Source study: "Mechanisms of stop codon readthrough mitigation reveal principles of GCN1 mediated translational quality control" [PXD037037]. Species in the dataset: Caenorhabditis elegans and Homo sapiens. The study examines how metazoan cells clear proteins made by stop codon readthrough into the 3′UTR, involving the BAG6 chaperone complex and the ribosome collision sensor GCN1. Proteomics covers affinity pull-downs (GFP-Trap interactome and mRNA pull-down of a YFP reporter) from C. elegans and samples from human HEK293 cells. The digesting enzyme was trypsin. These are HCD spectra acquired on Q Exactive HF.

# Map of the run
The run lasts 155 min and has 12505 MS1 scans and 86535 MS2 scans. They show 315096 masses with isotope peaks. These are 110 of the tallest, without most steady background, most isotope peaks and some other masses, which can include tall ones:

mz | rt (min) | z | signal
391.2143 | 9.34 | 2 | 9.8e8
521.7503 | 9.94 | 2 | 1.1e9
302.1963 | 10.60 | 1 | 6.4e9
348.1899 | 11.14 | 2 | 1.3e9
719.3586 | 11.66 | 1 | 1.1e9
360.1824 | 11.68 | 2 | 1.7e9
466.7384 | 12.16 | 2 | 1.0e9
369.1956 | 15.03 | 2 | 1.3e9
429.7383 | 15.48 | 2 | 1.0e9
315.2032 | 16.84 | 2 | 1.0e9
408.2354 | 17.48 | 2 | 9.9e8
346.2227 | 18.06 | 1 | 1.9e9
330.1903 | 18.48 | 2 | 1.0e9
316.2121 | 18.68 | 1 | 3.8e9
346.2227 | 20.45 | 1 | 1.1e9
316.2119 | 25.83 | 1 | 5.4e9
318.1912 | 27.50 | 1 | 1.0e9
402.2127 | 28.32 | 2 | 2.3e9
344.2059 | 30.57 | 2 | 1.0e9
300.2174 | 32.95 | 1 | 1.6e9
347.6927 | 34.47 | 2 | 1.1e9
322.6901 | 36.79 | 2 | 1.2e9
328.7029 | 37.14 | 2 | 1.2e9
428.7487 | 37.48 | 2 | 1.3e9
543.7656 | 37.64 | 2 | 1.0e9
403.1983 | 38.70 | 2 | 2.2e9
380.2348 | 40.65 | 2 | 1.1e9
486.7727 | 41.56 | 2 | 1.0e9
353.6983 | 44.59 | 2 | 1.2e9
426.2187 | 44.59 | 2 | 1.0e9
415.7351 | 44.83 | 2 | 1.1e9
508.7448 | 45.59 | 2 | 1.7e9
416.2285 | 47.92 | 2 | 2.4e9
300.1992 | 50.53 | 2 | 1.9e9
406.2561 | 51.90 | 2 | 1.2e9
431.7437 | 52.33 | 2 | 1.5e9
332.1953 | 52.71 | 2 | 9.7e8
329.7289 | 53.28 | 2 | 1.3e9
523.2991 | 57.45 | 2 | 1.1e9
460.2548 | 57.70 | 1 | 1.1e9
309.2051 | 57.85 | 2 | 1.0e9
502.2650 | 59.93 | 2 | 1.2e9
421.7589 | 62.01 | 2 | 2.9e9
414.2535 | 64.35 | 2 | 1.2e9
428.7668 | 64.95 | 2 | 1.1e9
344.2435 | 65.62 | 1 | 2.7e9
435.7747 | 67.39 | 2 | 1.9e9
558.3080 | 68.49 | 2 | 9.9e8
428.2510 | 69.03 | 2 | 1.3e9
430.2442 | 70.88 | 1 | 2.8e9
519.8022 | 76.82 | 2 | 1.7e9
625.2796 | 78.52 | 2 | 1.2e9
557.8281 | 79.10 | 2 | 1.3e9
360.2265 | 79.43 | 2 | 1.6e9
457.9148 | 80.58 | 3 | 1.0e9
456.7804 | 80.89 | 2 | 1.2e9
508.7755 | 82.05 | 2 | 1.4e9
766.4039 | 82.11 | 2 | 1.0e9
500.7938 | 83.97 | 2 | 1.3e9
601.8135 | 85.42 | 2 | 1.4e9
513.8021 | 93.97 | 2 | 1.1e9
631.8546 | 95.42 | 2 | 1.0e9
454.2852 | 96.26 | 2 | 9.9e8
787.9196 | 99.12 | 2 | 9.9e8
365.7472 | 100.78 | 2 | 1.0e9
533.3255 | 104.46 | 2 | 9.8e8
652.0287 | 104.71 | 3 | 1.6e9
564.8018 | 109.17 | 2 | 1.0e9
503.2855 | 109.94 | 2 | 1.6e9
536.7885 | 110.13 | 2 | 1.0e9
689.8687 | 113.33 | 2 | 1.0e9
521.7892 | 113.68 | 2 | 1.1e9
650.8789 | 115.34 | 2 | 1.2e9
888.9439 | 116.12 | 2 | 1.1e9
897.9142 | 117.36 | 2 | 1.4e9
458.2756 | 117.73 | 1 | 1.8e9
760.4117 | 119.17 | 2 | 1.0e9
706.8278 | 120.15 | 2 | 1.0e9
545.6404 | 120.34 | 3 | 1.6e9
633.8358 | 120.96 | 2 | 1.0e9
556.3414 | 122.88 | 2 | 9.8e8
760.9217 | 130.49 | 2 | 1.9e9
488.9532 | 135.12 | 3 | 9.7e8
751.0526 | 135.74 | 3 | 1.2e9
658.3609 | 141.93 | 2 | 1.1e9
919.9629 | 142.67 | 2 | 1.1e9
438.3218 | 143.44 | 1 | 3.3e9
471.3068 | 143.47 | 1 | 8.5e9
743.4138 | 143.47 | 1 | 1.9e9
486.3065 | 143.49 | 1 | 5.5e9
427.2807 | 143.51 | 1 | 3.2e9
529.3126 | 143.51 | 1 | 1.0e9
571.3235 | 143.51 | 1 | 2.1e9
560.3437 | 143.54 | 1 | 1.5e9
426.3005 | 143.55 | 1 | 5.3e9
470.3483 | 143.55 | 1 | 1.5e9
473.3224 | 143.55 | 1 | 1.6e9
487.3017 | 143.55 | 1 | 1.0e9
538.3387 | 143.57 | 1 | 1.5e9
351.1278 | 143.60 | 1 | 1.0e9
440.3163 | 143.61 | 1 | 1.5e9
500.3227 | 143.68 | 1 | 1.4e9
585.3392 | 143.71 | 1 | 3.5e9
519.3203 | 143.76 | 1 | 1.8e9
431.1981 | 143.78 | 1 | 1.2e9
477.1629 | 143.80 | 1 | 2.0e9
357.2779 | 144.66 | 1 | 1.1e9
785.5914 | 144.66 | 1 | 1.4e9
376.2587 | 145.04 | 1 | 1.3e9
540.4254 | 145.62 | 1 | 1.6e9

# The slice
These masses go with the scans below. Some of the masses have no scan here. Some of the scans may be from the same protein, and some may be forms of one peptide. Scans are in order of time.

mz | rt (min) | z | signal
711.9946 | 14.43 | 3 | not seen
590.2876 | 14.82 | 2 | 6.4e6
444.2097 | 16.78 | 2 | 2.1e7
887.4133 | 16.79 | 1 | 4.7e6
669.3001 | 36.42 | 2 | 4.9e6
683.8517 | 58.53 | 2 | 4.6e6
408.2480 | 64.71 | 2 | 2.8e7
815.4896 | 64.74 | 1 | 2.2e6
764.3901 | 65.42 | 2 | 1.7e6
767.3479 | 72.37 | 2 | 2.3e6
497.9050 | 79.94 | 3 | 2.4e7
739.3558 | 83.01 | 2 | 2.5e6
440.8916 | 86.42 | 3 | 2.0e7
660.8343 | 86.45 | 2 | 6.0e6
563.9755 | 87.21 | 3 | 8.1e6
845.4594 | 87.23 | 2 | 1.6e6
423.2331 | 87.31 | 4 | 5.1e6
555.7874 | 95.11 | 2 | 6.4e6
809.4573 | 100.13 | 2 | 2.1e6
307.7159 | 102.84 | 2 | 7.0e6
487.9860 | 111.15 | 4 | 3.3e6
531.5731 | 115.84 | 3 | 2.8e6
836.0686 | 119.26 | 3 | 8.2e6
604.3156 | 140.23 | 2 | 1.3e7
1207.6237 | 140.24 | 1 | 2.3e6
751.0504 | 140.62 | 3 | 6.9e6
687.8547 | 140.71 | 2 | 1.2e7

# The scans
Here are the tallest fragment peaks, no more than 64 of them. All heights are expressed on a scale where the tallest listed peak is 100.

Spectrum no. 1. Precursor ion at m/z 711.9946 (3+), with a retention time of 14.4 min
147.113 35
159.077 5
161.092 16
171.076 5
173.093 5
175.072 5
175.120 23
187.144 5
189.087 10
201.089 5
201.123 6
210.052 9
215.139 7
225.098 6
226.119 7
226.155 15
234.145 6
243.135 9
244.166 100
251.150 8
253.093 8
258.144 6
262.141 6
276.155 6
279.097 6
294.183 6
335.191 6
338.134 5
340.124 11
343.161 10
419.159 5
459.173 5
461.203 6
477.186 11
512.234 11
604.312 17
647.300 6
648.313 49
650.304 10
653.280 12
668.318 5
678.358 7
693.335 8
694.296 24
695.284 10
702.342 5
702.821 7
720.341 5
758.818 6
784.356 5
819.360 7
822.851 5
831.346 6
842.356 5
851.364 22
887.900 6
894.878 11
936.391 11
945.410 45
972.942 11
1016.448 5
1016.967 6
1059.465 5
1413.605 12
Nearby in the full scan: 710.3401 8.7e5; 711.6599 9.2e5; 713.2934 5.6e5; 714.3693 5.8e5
Peptide: TSGGASPREESPAADHSHDPK as its M+1 isotope [90%]
Peak identities: y1 = 147.113, a2 = 161.092, b2-18 = 171.076, b2 = 189.087, y2-18 = 226.155, y2 = 244.166, internal DHS = 340.124, b6 = 461.203, internal DHSH = 477.186, y6-18 = 702.342, y6 = 720.341, b17^2+ = 819.360, b18^2+ = 887.900, b19-18^2+ = 936.391, b19^2+ = 945.410, y19^2+ = 972.942, y20^2+ = 1016.448, b11 = 1059.465, b15 = 1413.605

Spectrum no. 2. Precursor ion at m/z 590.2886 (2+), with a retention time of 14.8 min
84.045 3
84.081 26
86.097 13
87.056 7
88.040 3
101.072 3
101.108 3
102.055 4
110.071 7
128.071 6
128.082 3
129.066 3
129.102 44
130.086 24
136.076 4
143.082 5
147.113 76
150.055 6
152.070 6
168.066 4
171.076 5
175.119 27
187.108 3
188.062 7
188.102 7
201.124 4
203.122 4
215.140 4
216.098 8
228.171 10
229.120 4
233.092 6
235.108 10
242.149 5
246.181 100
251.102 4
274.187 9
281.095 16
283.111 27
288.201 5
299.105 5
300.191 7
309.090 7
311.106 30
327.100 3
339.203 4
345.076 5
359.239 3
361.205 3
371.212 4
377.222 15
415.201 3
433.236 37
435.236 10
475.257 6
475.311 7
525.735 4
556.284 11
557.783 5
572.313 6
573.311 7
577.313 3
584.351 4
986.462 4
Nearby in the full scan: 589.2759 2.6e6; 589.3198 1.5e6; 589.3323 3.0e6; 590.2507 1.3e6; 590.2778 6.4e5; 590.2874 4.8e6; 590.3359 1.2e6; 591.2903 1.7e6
Peptide: not identified

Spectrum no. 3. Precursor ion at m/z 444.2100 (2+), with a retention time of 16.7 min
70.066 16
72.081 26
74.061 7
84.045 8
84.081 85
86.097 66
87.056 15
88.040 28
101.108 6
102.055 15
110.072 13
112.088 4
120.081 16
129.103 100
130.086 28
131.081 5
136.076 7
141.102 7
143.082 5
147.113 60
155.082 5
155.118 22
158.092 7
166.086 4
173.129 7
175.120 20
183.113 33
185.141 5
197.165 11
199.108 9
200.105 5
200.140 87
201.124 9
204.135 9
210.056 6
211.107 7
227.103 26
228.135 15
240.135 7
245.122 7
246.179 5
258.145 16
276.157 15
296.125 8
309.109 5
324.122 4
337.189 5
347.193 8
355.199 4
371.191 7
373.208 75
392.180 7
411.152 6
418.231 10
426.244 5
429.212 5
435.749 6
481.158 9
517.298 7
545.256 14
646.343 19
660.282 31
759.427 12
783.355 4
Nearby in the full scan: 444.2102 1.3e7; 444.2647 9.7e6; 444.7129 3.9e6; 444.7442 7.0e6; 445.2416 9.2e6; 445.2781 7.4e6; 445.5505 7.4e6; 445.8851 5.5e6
Peptide: NLDGDPEK [98%]
Peak identities: imm P = 70.066, imm E-18 = 84.045, imm K-17 = 84.081, imm L/I = 86.097, a1 = 87.056, imm D = 88.040, imm K = 101.108, imm E = 102.055, y1-18 = 129.103, y1-17 = 130.086, y1 = 147.113, internal PE-28 = 199.108, a2 = 200.140, b2-17 = 211.107, internal PE = 227.103, b2 = 228.135, y2-18 = 258.145, y2 = 276.157, y3-18 = 355.199, y3 = 373.208, y5 = 545.256, y6 = 660.282

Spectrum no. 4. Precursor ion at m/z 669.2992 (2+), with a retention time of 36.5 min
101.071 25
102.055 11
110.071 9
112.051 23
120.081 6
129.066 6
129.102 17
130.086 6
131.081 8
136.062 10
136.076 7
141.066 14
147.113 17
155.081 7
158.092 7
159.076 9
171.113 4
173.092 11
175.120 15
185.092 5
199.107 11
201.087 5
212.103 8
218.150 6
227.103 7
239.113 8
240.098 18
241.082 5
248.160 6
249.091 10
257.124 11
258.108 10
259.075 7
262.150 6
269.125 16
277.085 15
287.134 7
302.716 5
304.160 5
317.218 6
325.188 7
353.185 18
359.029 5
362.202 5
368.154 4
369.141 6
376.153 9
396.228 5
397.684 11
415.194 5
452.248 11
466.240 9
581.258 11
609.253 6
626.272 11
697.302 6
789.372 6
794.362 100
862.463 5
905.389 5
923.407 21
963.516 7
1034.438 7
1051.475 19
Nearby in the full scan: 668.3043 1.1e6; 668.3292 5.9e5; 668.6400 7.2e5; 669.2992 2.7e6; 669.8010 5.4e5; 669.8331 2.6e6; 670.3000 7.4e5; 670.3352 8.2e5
Peptide: GTQQEPAC(cam)GFSR [99%]
Peak identities: imm Q = 101.071, imm E = 102.055, imm F = 120.081, a2 = 131.081, b2-18 = 141.066, y1-17 = 158.092, b2 = 159.076, y1 = 175.120, internal EP-28 = 199.107, internal EP = 227.103, internal QE-18 = 240.098, internal QQ = 257.124, internal QE = 258.108, y2 = 262.150, b3-18 = 269.125, b3 = 287.134, y7^2+ = 397.684, b4 = 415.194, y4 = 466.240, y10-18^2+ = 581.258, y5-17 = 609.253, y5 = 626.272, y6 = 697.302, y7 = 794.362, y8-18 = 905.389, y8 = 923.407, y9-17 = 1034.438, y9 = 1051.475
Probable co-eluting peptide: M(ox)EVTSQATINTK, charge 2, m/z 669.83; its peaks: y1 = 147.113, y2 = 248.160, b2 = 277.085, y3 = 362.202, b3 = 376.153, y8 = 862.463, y9 = 963.516

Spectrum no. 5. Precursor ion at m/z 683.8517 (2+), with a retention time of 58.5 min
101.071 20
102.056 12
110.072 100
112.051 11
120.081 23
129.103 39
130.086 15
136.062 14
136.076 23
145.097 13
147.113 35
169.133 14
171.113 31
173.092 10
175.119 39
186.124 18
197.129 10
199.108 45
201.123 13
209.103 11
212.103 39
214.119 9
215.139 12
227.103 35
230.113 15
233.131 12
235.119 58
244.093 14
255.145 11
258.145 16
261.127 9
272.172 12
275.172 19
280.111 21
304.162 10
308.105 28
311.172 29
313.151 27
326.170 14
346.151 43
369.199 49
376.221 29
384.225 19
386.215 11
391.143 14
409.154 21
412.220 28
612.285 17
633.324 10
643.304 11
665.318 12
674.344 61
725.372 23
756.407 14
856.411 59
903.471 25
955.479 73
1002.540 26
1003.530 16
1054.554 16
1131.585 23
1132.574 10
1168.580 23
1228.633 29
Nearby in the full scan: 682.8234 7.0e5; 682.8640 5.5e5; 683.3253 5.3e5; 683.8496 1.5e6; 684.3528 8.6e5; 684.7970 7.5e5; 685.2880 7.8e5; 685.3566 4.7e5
Peptide: TPNVVMIQDGHR [99%]
Peak identities: imm Q = 101.071, imm H = 110.072, a2 = 171.113, y1 = 175.119, b2 = 199.108, internal PNV = 311.172, b3 = 313.151, y3 = 369.199, a4 = 384.225, b4 = 412.220, y5 = 612.285, y11^2+ = 633.324, y6 = 725.372, y7 = 856.411, y8 = 955.479, y9 = 1054.554, y10 = 1168.580
Probable co-eluting peptide: HPEVFLQENPR, charge 2, m/z 683.35; its peaks: b2 = 235.119, y2 = 272.172, y3 = 386.215, y7 = 903.471, y8 = 1002.540, y9 = 1131.585, y10 = 1228.633

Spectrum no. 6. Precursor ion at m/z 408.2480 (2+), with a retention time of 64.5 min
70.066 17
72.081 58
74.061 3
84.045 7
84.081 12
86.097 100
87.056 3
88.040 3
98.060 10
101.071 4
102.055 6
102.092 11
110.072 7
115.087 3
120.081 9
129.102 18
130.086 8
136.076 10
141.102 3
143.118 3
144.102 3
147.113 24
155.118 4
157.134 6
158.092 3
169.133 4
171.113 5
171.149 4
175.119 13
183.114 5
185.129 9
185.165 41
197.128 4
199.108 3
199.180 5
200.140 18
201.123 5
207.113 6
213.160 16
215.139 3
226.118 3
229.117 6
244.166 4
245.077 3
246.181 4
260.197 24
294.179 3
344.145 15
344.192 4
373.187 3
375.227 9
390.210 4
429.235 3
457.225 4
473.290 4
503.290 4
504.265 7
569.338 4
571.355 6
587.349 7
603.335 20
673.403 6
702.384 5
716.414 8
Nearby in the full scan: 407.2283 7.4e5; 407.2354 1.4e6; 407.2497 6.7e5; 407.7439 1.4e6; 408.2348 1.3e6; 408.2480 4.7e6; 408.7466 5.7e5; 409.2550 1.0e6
Peptide: VLVEDLK [95%]
Peak identities: imm V = 72.081, imm E-18 = 84.045, imm K-17 = 84.081, imm L/I = 86.097, imm D = 88.040, imm E = 102.055, y1-18 = 129.102, y1-17 = 130.086, y1 = 147.113, a2 = 185.165, internal VE-28 = 201.123, b2 = 213.160, internal VE = 229.117, internal ED = 245.077, y2 = 260.197, internal VED = 344.145, y3 = 375.227, y4 = 504.265, y5 = 603.335, y6 = 716.414

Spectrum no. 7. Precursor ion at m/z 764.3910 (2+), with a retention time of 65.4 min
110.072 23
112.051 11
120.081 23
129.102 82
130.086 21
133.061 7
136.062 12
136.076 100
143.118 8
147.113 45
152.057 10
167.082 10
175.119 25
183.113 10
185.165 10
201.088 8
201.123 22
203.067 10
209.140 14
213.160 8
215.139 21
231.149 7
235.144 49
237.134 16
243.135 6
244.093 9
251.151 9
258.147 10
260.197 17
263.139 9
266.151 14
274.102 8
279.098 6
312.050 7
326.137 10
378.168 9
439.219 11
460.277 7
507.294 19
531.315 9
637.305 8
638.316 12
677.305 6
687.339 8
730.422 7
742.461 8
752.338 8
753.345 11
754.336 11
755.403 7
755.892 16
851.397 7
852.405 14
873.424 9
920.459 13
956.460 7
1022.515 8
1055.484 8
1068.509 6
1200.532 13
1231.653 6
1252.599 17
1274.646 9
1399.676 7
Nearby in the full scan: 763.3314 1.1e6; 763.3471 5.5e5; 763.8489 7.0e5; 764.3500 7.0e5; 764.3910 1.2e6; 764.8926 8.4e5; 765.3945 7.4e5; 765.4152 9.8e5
Peptide: KFTEEYAQAAEIK [99%]
Peak identities: imm F = 120.081, y1-18 = 129.102, y1-17 = 130.086, imm Y = 136.076, y1 = 147.113, y2 = 260.197, internal FTE = 378.168, y4 = 460.277, y5 = 531.315, b7-18 = 851.397, y9 = 1022.515, b9 = 1068.509, y11 = 1252.599, y12 = 1399.676

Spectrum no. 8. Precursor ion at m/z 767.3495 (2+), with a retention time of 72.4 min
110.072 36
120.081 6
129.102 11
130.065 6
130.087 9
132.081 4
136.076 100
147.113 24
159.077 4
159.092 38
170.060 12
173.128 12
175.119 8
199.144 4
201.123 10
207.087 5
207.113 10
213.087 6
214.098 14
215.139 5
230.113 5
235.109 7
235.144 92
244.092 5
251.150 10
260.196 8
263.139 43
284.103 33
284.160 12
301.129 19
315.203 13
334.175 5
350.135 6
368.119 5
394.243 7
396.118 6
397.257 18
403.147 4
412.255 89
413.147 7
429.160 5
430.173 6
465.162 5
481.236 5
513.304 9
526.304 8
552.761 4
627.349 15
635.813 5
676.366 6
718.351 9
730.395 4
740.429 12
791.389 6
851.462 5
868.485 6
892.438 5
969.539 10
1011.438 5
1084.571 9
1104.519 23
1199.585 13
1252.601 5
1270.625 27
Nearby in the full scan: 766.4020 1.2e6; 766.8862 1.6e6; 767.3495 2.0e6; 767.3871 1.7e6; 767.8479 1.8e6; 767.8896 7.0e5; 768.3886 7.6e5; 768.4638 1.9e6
Peptide: WNEPDTDYTPPAK [99%]
Peak identities: y1-18 = 129.102, y1-17 = 130.087, imm Y = 136.076, y1 = 147.113, imm W = 159.092, y2-17 = 201.123, internal PD = 213.087, internal NE = 244.092, b2-17 = 284.103, b2 = 301.129, y3 = 315.203, y4-18 = 394.243, y4 = 412.255, b3-17 = 413.147, internal PDTD = 429.160, b3 = 430.173, y5 = 513.304, y10^2+ = 552.761, y6 = 676.366, y7 = 791.389, y8 = 892.438, y10 = 1104.519

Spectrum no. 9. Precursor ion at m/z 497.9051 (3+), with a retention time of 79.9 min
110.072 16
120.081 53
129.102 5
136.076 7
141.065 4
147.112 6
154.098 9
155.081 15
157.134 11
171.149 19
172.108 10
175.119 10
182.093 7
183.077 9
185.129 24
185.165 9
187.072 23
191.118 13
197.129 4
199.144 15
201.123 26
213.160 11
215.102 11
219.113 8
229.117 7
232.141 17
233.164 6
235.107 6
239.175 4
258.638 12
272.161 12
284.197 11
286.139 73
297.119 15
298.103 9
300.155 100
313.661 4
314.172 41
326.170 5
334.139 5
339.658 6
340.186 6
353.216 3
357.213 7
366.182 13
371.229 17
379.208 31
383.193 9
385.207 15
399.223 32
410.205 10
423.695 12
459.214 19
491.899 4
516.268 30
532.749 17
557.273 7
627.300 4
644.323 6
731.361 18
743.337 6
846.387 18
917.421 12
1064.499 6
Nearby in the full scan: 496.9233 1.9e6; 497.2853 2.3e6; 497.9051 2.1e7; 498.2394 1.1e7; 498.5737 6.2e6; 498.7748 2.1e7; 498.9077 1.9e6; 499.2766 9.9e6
Peptide: QADIFADSQHFGR [99%]
Peak identities: imm H = 110.072, imm F = 120.081, a2 = 172.108, y1 = 175.119, b2-18 = 182.093, b2-17 = 183.077, y2 = 232.141, y4^2+ = 258.638, b3-18 = 297.119, b3-17 = 298.103, internal ADI = 300.155, internal FAD = 334.139, y6^2+ = 366.182, y3 = 379.208, b4-18 = 410.205, y7^2+ = 423.695, y8^2+ = 459.214, p-18^3+ = 491.899, y4 = 516.268, y9^2+ = 532.749, b5-18 = 557.273, y5-17 = 627.300, y5 = 644.323, y6 = 731.361, b7-18 = 743.337, y7 = 846.387, y8 = 917.421, y9 = 1064.499

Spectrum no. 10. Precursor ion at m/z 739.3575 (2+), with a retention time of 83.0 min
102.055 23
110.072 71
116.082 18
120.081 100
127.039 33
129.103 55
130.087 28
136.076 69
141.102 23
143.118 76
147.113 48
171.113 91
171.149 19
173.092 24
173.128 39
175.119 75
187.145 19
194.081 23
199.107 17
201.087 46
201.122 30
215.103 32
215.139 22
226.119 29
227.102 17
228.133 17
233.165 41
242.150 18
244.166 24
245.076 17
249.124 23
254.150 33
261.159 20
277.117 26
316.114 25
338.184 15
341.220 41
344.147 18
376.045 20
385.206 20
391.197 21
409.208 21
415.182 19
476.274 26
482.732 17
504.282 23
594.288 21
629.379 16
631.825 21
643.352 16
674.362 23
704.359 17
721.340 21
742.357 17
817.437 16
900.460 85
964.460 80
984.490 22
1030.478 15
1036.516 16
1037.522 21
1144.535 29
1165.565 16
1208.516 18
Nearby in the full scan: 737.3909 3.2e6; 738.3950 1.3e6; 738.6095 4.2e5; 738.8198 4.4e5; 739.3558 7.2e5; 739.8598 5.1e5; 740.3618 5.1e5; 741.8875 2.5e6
Peptide: AVVDEPEPTM(ox)FAR [90%]
Peak identities: imm E = 102.055, imm F = 120.081, a2 = 143.118, b2 = 171.113, y1 = 175.119, internal VDE = 344.147, b4 = 385.206, y8^2+ = 482.732, y6-64 = 674.362, y6-17 = 721.340, y8-64 = 900.460, y8 = 964.460, y10 = 1208.516

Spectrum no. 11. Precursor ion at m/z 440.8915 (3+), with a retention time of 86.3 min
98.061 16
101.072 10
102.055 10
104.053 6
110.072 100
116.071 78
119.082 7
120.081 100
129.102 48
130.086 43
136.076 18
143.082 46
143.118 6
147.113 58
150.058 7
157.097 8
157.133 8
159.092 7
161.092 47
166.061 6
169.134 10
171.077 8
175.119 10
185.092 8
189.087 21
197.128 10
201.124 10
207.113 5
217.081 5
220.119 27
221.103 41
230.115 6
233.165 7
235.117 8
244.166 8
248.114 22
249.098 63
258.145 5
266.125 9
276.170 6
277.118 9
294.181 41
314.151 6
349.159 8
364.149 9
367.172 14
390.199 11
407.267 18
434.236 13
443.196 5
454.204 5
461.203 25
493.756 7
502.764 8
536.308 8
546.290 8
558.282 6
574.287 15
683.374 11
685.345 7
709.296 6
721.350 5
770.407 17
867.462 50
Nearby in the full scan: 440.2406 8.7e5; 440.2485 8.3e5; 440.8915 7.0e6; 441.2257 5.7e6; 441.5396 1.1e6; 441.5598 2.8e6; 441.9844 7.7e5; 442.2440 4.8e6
Peptide: STQHPSFELFK [99%]
Peak identities: imm Q = 101.072, imm E = 102.055, imm H = 110.072, imm F = 120.081, y1-18 = 129.102, y1-17 = 130.086, y1 = 147.113, internal PS-28 = 157.097, a2 = 161.092, b2-18 = 171.077, internal PS = 185.092, b2 = 189.087, internal TQ = 230.115, internal HP = 235.117, internal QH = 266.125, y2-18 = 276.170, internal FE = 277.118, y2 = 294.181, internal TQH-18 = 349.159, internal SFE = 364.149, internal TQH = 367.172, internal FEL = 390.199, y3 = 407.267, y7^2+ = 434.236, b4 = 454.204, internal PSFE = 461.203, y8-18^2+ = 493.756, y8^2+ = 502.764, y4 = 536.308, y9-17^2+ = 558.282, internal PSFEL = 574.287, y5 = 683.374, y6 = 770.407, y7 = 867.462

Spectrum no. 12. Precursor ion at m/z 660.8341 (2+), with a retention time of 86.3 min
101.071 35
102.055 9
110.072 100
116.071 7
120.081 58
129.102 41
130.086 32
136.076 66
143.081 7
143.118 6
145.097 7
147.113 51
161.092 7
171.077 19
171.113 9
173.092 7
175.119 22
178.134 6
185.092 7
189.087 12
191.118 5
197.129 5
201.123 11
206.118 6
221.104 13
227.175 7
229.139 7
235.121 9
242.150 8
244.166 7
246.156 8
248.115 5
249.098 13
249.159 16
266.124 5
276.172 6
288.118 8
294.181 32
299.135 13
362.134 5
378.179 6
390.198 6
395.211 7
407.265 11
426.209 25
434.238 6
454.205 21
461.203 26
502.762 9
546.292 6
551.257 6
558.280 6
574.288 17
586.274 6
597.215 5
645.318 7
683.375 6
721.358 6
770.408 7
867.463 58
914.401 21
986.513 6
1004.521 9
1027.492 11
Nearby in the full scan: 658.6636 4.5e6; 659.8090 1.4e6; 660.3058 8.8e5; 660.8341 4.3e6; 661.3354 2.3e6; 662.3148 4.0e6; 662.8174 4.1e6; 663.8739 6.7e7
Same neutral mass as scan 11, at another charge and at about the same time. Recurring here: that scan's y1, y2, y3, y5, y6, y7, y7^2+ and y8^2+.
Peptide: STQHPSFELFK [99%]
Peak identities: imm Q = 101.071, imm E = 102.055, imm H = 110.072, imm F = 120.081, y1-18 = 129.102, y1-17 = 130.086, y1 = 147.113, a2 = 161.092, b2-18 = 171.077, internal PS = 185.092, b2 = 189.087, internal QH = 266.124, y2-18 = 276.172, y2 = 294.181, b3-18 = 299.135, y3 = 407.265, a4 = 426.209, y7^2+ = 434.238, b4 = 454.205, internal PSFE = 461.203, y8^2+ = 502.762, b5 = 551.257, y9-17^2+ = 558.280, internal PSFEL = 574.288, y5 = 683.375, internal PSFELF = 721.358, y6 = 770.408, y7 = 867.463, b8 = 914.401, y8-18 = 986.513, y8 = 1004.521, b9 = 1027.492

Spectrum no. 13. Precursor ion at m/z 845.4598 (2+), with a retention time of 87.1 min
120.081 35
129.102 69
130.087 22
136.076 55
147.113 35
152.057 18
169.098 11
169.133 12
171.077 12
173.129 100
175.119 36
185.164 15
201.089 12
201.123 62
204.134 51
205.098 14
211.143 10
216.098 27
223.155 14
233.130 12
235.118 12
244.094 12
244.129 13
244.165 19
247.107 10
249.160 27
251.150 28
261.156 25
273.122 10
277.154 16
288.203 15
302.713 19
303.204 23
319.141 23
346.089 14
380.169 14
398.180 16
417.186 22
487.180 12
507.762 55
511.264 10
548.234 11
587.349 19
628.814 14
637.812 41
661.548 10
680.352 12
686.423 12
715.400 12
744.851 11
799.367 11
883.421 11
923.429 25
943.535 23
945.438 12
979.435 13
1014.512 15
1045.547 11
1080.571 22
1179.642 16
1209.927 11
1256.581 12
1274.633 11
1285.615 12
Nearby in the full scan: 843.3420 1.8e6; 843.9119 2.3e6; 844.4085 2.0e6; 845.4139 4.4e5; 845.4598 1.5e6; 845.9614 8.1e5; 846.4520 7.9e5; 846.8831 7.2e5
Peptide: YPHLVHGQLNDLVGK [99%]
Peak identities: y1-18 = 129.102, y1-17 = 130.087, imm Y = 136.076, y1 = 147.113, y2 = 204.134, a2 = 233.130, y3 = 303.204, b3-18 = 380.169, b3 = 398.180, b4 = 511.264, b11-18^2+ = 628.814, b11^2+ = 637.812, y13^2+ = 715.400, y9 = 943.535, b9 = 1045.547, y10 = 1080.571, y11 = 1179.642, b11 = 1274.633

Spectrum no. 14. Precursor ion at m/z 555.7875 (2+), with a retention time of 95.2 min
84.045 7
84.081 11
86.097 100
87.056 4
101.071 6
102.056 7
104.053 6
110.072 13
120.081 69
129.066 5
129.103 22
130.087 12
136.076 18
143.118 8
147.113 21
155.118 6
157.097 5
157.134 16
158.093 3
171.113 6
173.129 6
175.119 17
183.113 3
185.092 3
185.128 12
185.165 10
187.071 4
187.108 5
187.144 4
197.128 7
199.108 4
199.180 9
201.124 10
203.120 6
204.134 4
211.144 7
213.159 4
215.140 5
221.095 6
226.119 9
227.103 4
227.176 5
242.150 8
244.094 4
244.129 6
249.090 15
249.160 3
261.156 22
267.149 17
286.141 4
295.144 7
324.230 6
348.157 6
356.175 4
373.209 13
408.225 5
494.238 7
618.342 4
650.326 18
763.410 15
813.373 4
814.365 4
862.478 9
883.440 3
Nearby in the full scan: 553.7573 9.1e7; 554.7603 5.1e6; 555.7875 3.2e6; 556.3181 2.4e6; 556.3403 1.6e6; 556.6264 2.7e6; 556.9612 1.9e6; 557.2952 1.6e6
Peptide: M(ox)TVLGVGFDR [98%]
Peak identities: imm L/I = 86.097, imm M = 104.053, imm F = 120.081, internal GV-28 = 129.103, internal LG-28 = 143.118, internal GV = 157.097, y1-17 = 158.093, internal LG = 171.113, internal TV-28 = 173.129, y1 = 175.119, internal TV-18 = 183.113, b2-64 = 185.092, internal VL-28 = 185.165, internal TV = 201.124, internal VL = 213.159, a2 = 221.095, b2 = 249.090, b3 = 348.157, y4 = 494.238, y6 = 650.326, y7 = 763.410, y8 = 862.478

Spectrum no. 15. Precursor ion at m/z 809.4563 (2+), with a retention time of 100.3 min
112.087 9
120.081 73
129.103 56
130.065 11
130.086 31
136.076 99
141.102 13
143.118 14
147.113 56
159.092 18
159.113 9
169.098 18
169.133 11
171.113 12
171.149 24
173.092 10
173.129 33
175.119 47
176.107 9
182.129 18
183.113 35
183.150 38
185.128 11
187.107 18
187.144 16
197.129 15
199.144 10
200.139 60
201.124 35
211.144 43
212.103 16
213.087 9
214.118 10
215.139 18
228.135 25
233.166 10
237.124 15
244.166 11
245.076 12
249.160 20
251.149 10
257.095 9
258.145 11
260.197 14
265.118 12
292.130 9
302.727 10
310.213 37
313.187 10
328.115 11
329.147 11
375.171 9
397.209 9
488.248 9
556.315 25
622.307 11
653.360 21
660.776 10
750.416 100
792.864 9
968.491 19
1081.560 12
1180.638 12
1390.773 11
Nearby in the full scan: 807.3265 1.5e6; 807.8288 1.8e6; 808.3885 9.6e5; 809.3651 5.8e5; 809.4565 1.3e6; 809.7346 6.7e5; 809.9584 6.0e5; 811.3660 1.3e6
Peptide: QVPIVIAM(ox)PPPPSQK [95%]; alternatively VQPIVIAM(ox)PPPPSQK [5%]
The order of two neighbouring residues is in doubt.
Peak identities, taking the likeliest candidate: y1-18 = 129.103, y1-17 = 130.086, y1 = 147.113, a2 = 200.139, b2 = 228.135, y2-17 = 258.145, internal VPI = 310.213, y5 = 556.315, y6 = 653.360, y7 = 750.416, y9 = 968.491, y10 = 1081.560, y11 = 1180.638, y13 = 1390.773

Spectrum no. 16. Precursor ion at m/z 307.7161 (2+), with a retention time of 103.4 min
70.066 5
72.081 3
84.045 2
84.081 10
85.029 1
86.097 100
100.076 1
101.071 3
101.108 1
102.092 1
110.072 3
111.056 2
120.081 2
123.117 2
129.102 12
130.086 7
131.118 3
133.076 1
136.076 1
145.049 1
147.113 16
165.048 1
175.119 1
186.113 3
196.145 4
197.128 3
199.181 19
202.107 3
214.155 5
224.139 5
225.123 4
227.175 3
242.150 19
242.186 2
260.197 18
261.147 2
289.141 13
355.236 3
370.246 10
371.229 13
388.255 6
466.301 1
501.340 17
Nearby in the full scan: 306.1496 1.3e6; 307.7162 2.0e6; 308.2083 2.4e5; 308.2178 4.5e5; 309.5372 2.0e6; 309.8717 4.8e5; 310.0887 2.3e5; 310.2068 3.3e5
Peptide: unknown

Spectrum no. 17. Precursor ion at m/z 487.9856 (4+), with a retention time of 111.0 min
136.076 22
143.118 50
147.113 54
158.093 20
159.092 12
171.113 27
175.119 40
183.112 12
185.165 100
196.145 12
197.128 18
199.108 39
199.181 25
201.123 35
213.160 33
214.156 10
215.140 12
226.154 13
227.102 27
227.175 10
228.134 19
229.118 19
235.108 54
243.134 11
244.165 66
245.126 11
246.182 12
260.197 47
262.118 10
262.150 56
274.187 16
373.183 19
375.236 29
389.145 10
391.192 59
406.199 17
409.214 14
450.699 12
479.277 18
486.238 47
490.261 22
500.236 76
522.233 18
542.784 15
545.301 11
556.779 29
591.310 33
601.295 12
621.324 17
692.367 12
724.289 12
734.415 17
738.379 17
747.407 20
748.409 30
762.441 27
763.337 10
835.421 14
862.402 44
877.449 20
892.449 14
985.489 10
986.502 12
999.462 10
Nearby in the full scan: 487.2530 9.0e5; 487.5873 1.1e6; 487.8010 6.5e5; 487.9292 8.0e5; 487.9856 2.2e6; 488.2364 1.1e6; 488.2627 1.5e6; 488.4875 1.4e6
Peptide: VTREDFNHLISDMESR [99%]
Peak identities: y1-17 = 158.093, y1 = 175.119, b2-18 = 183.112, b2 = 201.123, y2-17 = 245.126, y2 = 262.150, y3-18 = 373.183, y3 = 391.192, b10^3+ = 409.214, b8^2+ = 500.236, y4 = 522.233, b9^2+ = 556.779, b5 = 601.295, y6 = 724.289, b7 = 862.402, b8 = 999.462

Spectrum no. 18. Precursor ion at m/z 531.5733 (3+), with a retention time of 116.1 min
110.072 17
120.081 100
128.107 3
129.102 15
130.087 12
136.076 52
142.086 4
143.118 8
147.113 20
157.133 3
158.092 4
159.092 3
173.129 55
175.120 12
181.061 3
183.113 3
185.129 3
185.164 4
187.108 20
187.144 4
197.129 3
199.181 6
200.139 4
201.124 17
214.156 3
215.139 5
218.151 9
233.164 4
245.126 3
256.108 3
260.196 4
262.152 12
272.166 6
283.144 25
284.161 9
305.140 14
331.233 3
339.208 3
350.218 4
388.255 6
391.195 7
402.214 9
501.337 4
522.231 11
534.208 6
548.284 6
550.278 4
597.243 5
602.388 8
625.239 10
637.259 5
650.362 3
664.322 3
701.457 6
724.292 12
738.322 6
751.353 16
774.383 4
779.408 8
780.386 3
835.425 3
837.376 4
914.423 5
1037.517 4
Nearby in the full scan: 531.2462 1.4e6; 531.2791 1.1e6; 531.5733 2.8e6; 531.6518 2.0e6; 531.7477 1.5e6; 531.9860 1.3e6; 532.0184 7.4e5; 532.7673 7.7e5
Relative to scan 17, the neutral mass is about 356.22 Da lighter. The peaks in common include that scan's y1, y2, y3, y4 and y6.
Peptide: EDFNHLISDMESR [99%]
Peak identities: imm H = 110.072, imm F = 120.081, y1-17 = 158.092, y1 = 175.120, y2-17 = 245.126, y2 = 262.152, y3 = 391.195, y4 = 522.231, b5-18 = 625.239, y5 = 637.259, y6 = 724.292, b6-18 = 738.322, y7 = 837.376

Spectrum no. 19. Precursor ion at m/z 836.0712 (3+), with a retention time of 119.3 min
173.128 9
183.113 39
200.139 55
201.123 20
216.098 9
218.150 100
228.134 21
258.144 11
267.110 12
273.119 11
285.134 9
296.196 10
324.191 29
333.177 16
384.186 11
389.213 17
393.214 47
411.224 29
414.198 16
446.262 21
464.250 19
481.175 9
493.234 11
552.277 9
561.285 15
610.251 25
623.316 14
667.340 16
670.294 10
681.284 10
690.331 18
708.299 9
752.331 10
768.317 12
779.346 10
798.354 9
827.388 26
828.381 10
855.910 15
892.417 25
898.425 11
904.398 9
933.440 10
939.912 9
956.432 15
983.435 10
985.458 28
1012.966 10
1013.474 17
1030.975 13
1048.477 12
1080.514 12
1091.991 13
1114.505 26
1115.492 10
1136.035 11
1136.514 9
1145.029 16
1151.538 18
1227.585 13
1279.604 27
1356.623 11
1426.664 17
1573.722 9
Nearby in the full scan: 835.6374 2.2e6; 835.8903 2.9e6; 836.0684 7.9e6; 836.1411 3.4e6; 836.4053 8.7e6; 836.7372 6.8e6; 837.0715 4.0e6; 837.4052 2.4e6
Peptide: (pyro)-QVLSANAEHFAQIESAHEDIDAK [99%]
Peak identities: a2 = 183.113, y2-18 = 200.139, y2-17 = 201.123, y2 = 218.150, internal EH = 267.110, internal SAN = 273.119, internal HF = 285.134, a3 = 296.196, b3 = 324.191, y3 = 333.177, b4-18 = 393.214, b4 = 411.224, y7^2+ = 414.198, y4 = 446.262, b5-18 = 464.250, y9^2+ = 493.234, y5 = 561.285, b7 = 667.340, y6 = 690.331, b8-17 = 779.346, y7 = 827.388, y15^2+ = 855.910, y8 = 898.425, b9 = 933.440, y9 = 985.458, y18^2+ = 1012.966, y18^2+ isotope = 1013.474, b19^2+ = 1030.975, y19^2+ = 1048.477, b10 = 1080.514, y20^2+ = 1091.991, y10 = 1114.505, b21-18^2+ = 1136.035, b21-17^2+ = 1136.514, b21^2+ = 1145.029, b11 = 1151.538, y11 = 1227.585, b12 = 1279.604, y13 = 1426.664, y14 = 1573.722

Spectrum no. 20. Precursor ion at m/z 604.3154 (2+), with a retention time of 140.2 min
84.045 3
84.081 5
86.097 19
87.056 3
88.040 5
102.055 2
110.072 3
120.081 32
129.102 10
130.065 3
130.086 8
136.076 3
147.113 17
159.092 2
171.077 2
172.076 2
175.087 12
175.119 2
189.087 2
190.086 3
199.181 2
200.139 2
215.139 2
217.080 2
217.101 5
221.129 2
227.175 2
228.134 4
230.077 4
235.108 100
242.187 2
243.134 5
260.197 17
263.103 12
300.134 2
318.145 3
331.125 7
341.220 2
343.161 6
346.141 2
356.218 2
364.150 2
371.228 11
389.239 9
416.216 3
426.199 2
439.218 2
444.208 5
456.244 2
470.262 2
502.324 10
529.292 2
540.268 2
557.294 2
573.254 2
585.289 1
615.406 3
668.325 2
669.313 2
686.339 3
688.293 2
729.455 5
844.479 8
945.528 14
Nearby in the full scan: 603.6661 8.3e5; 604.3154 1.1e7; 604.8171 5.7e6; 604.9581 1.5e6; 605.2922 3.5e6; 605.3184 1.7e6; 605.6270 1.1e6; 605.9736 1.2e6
Peptide: DFTDNLLELK [99%]
Peak identities: imm E-18 = 84.045, imm K-17 = 84.081, imm L/I = 86.097, imm N = 87.056, a1 = 88.040, imm E = 102.055, imm F = 120.081, y1-18 = 129.102, y1-17 = 130.086, y1 = 147.113, internal LL-28 = 199.181, internal NL-28 = 200.139, internal LE-28 = 215.139, internal LL = 227.175, internal NL = 228.134, internal DN = 230.077, a2 = 235.108, y2-18 = 242.187, internal LE = 243.134, y2 = 260.197, b2 = 263.103, internal TDN = 331.125, internal NLL = 341.220, internal DNL = 343.161, b3-18 = 346.141, internal LLE = 356.218, b3 = 364.150, y3-18 = 371.228, y3 = 389.239, internal TDNL = 444.208, internal DNLL = 456.244, internal NLLE = 470.262, y4 = 502.324, y5 = 615.406, b6-18 = 688.293, y6 = 729.455, y7 = 844.479, y8 = 945.528

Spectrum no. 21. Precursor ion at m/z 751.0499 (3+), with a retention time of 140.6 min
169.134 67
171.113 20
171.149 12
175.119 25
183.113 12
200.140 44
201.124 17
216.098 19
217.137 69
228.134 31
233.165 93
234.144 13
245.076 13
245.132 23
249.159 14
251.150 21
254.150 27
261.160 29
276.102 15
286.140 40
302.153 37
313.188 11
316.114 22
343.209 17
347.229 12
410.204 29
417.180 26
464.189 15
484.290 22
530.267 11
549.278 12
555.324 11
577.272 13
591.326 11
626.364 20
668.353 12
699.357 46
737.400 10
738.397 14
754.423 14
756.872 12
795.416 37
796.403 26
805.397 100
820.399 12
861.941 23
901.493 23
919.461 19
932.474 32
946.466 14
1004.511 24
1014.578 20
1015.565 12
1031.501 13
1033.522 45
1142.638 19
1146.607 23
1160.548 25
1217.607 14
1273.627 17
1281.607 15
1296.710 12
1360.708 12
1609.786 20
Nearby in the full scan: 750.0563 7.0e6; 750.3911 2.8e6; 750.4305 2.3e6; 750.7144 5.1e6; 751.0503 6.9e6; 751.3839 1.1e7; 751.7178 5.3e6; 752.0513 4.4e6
Peptide: FLNTDEAVAM(ox)GALFQAAHLSK as its M+1 isotope [99%]
Peak identities: a2 = 233.165, y2 = 234.144, b2 = 261.160, y3 = 347.229, y4 = 484.290, y5 = 555.324, y6 = 626.364, y7-17 = 737.400, y7-17 isotope = 738.397, y7 = 754.423, y8 = 901.493, y9 = 1014.578, y11 = 1142.638, y13-64 = 1296.710, y13 = 1360.708

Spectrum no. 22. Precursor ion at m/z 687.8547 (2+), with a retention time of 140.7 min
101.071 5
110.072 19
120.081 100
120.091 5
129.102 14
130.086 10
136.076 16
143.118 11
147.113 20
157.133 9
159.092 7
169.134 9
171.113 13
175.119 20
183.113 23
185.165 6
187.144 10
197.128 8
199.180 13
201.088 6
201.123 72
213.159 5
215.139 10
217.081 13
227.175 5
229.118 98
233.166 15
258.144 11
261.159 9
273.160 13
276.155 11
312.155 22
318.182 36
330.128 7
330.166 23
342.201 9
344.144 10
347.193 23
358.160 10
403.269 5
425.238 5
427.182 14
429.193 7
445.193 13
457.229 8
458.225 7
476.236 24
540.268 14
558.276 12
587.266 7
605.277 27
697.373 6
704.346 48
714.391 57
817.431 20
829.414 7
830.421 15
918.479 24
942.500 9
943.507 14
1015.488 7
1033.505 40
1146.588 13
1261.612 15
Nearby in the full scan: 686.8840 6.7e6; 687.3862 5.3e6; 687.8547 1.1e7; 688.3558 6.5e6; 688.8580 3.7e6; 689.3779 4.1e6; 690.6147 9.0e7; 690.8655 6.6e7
Peptide: IDIDTIVEEAEK [99%]
Peak identities: y1-18 = 129.102, y1-17 = 130.086, y1 = 147.113, internal IV-28 = 185.165, internal TI-28 = 187.144, internal TI-18 = 197.128, internal EA = 201.088, a2 = 201.123, internal IV = 213.159, internal TI = 215.139, internal DT = 217.081, b2 = 229.118, y2-18 = 258.144, y2 = 276.155, internal EEA = 330.128, y3-17 = 330.166, b3 = 342.201, internal DID = 344.144, y3 = 347.193, internal VEE = 358.160, internal DIDT = 445.193, b4 = 457.229, y4-18 = 458.225, y4 = 476.236, b5-18 = 540.268, b5 = 558.276, y5-18 = 587.266, y5 = 605.277, y6 = 704.346, y7 = 817.431, y8 = 918.479, y9-18 = 1015.488, y9 = 1033.505, y10 = 1146.588, y11 = 1261.612
Probable co-eluting peptide: GLFIIDPSQNLR, charge 2, m/z 686.88; its peaks: b2 = 171.113, y1 = 175.119, b3 = 318.182, y6 = 714.391, y7 = 829.414, y8 = 942.500

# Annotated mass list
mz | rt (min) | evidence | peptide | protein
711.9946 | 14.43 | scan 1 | TSGGASPREESPAADHSHDPK as its M+1 isotope | dnj-14
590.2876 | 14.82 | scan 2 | unknown | -
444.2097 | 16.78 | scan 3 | NLDGDPEK | dnj-14
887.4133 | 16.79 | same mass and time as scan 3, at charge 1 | NLDGDPEK | dnj-14
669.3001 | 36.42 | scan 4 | GTQQEPAC(cam)GFSR | glrx-5
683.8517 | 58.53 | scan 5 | TPNVVMIQDGHR | Hypoxia up-regulated protein 1 (Q22758)
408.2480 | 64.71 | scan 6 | VLVEDLK | mccc-2
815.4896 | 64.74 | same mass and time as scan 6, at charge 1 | VLVEDLK | mccc-2
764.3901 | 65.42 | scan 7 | KFTEEYAQAAEIK | Hypoxia up-regulated protein 1 (Q22758)
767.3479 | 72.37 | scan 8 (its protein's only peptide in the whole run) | WNEPDTDYTPPAK | dot-1.1 (rests on one peptide)
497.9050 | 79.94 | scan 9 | QADIFADSQHFGR | mccc-2
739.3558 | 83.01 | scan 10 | AVVDEPEPTM(ox)FAR | THO complex subunit 2 (Q22624)
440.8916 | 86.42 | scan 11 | STQHPSFELFK | Hypoxia up-regulated protein 1 (Q22758)
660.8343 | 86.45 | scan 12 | STQHPSFELFK | Hypoxia up-regulated protein 1 (Q22758)
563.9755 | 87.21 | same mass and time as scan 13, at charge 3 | YPHLVHGQLNDLVGK | Hypoxia up-regulated protein 1 (Q22758)
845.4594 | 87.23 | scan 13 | YPHLVHGQLNDLVGK | Hypoxia up-regulated protein 1 (Q22758)
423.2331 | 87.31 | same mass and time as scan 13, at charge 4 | YPHLVHGQLNDLVGK | Hypoxia up-regulated protein 1 (Q22758)
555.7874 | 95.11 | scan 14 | M(ox)TVLGVGFDR | Hypoxia up-regulated protein 1 (Q22758)
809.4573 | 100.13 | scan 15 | QVPIVIAM(ox)PPPPSQK | dnj-14
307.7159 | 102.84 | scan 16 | unknown | -
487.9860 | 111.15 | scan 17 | VTREDFNHLISDMESR | Hypoxia up-regulated protein 1 (Q22758)
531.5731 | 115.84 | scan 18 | EDFNHLISDMESR | Hypoxia up-regulated protein 1 (Q22758)
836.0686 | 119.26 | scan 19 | (pyro)-QVLSANAEHFAQIESAHEDIDAK | Hypoxia up-regulated protein 1 (Q22758)
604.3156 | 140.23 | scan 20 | DFTDNLLELK | Hypoxia up-regulated protein 1 (Q22758)
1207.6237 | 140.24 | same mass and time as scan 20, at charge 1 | DFTDNLLELK | Hypoxia up-regulated protein 1 (Q22758)
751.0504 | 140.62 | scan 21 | FLNTDEAVAM(ox)GALFQAAHLSK as its M+1 isotope | Hypoxia up-regulated protein 1 (Q22758)
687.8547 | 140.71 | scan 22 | IDIDTIVEEAEK | Hypoxia up-regulated protein 1 (Q22758)

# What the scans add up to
- Scans 1, 3 and 15: 3 peptides of J domain-containing protein (dnj-14, E5QCE7). These scans cover residues 14-34, 70-77 and 200-214 of its 217 residues.
- Scans 5, 7, 11, 12, 13, 14, 17, 18, 19, 20, 21 and 22: 11 peptides of Hypoxia up-regulated protein 1 (CELE_T24H7.2, Q22758). These scans cover residues 59-70, 83-108, 150-162, 250-259, 307-329, 332-347, 397-417, 751-760 and 882-893 of its 925 residues.
- Scans 6 and 9: 2 peptides of Probable methylcrotonoyl-CoA carboxylase beta chain, mitochondrial (mccc-2, P34385). These scans cover residues 96-102 and 226-238 of its 608 residues.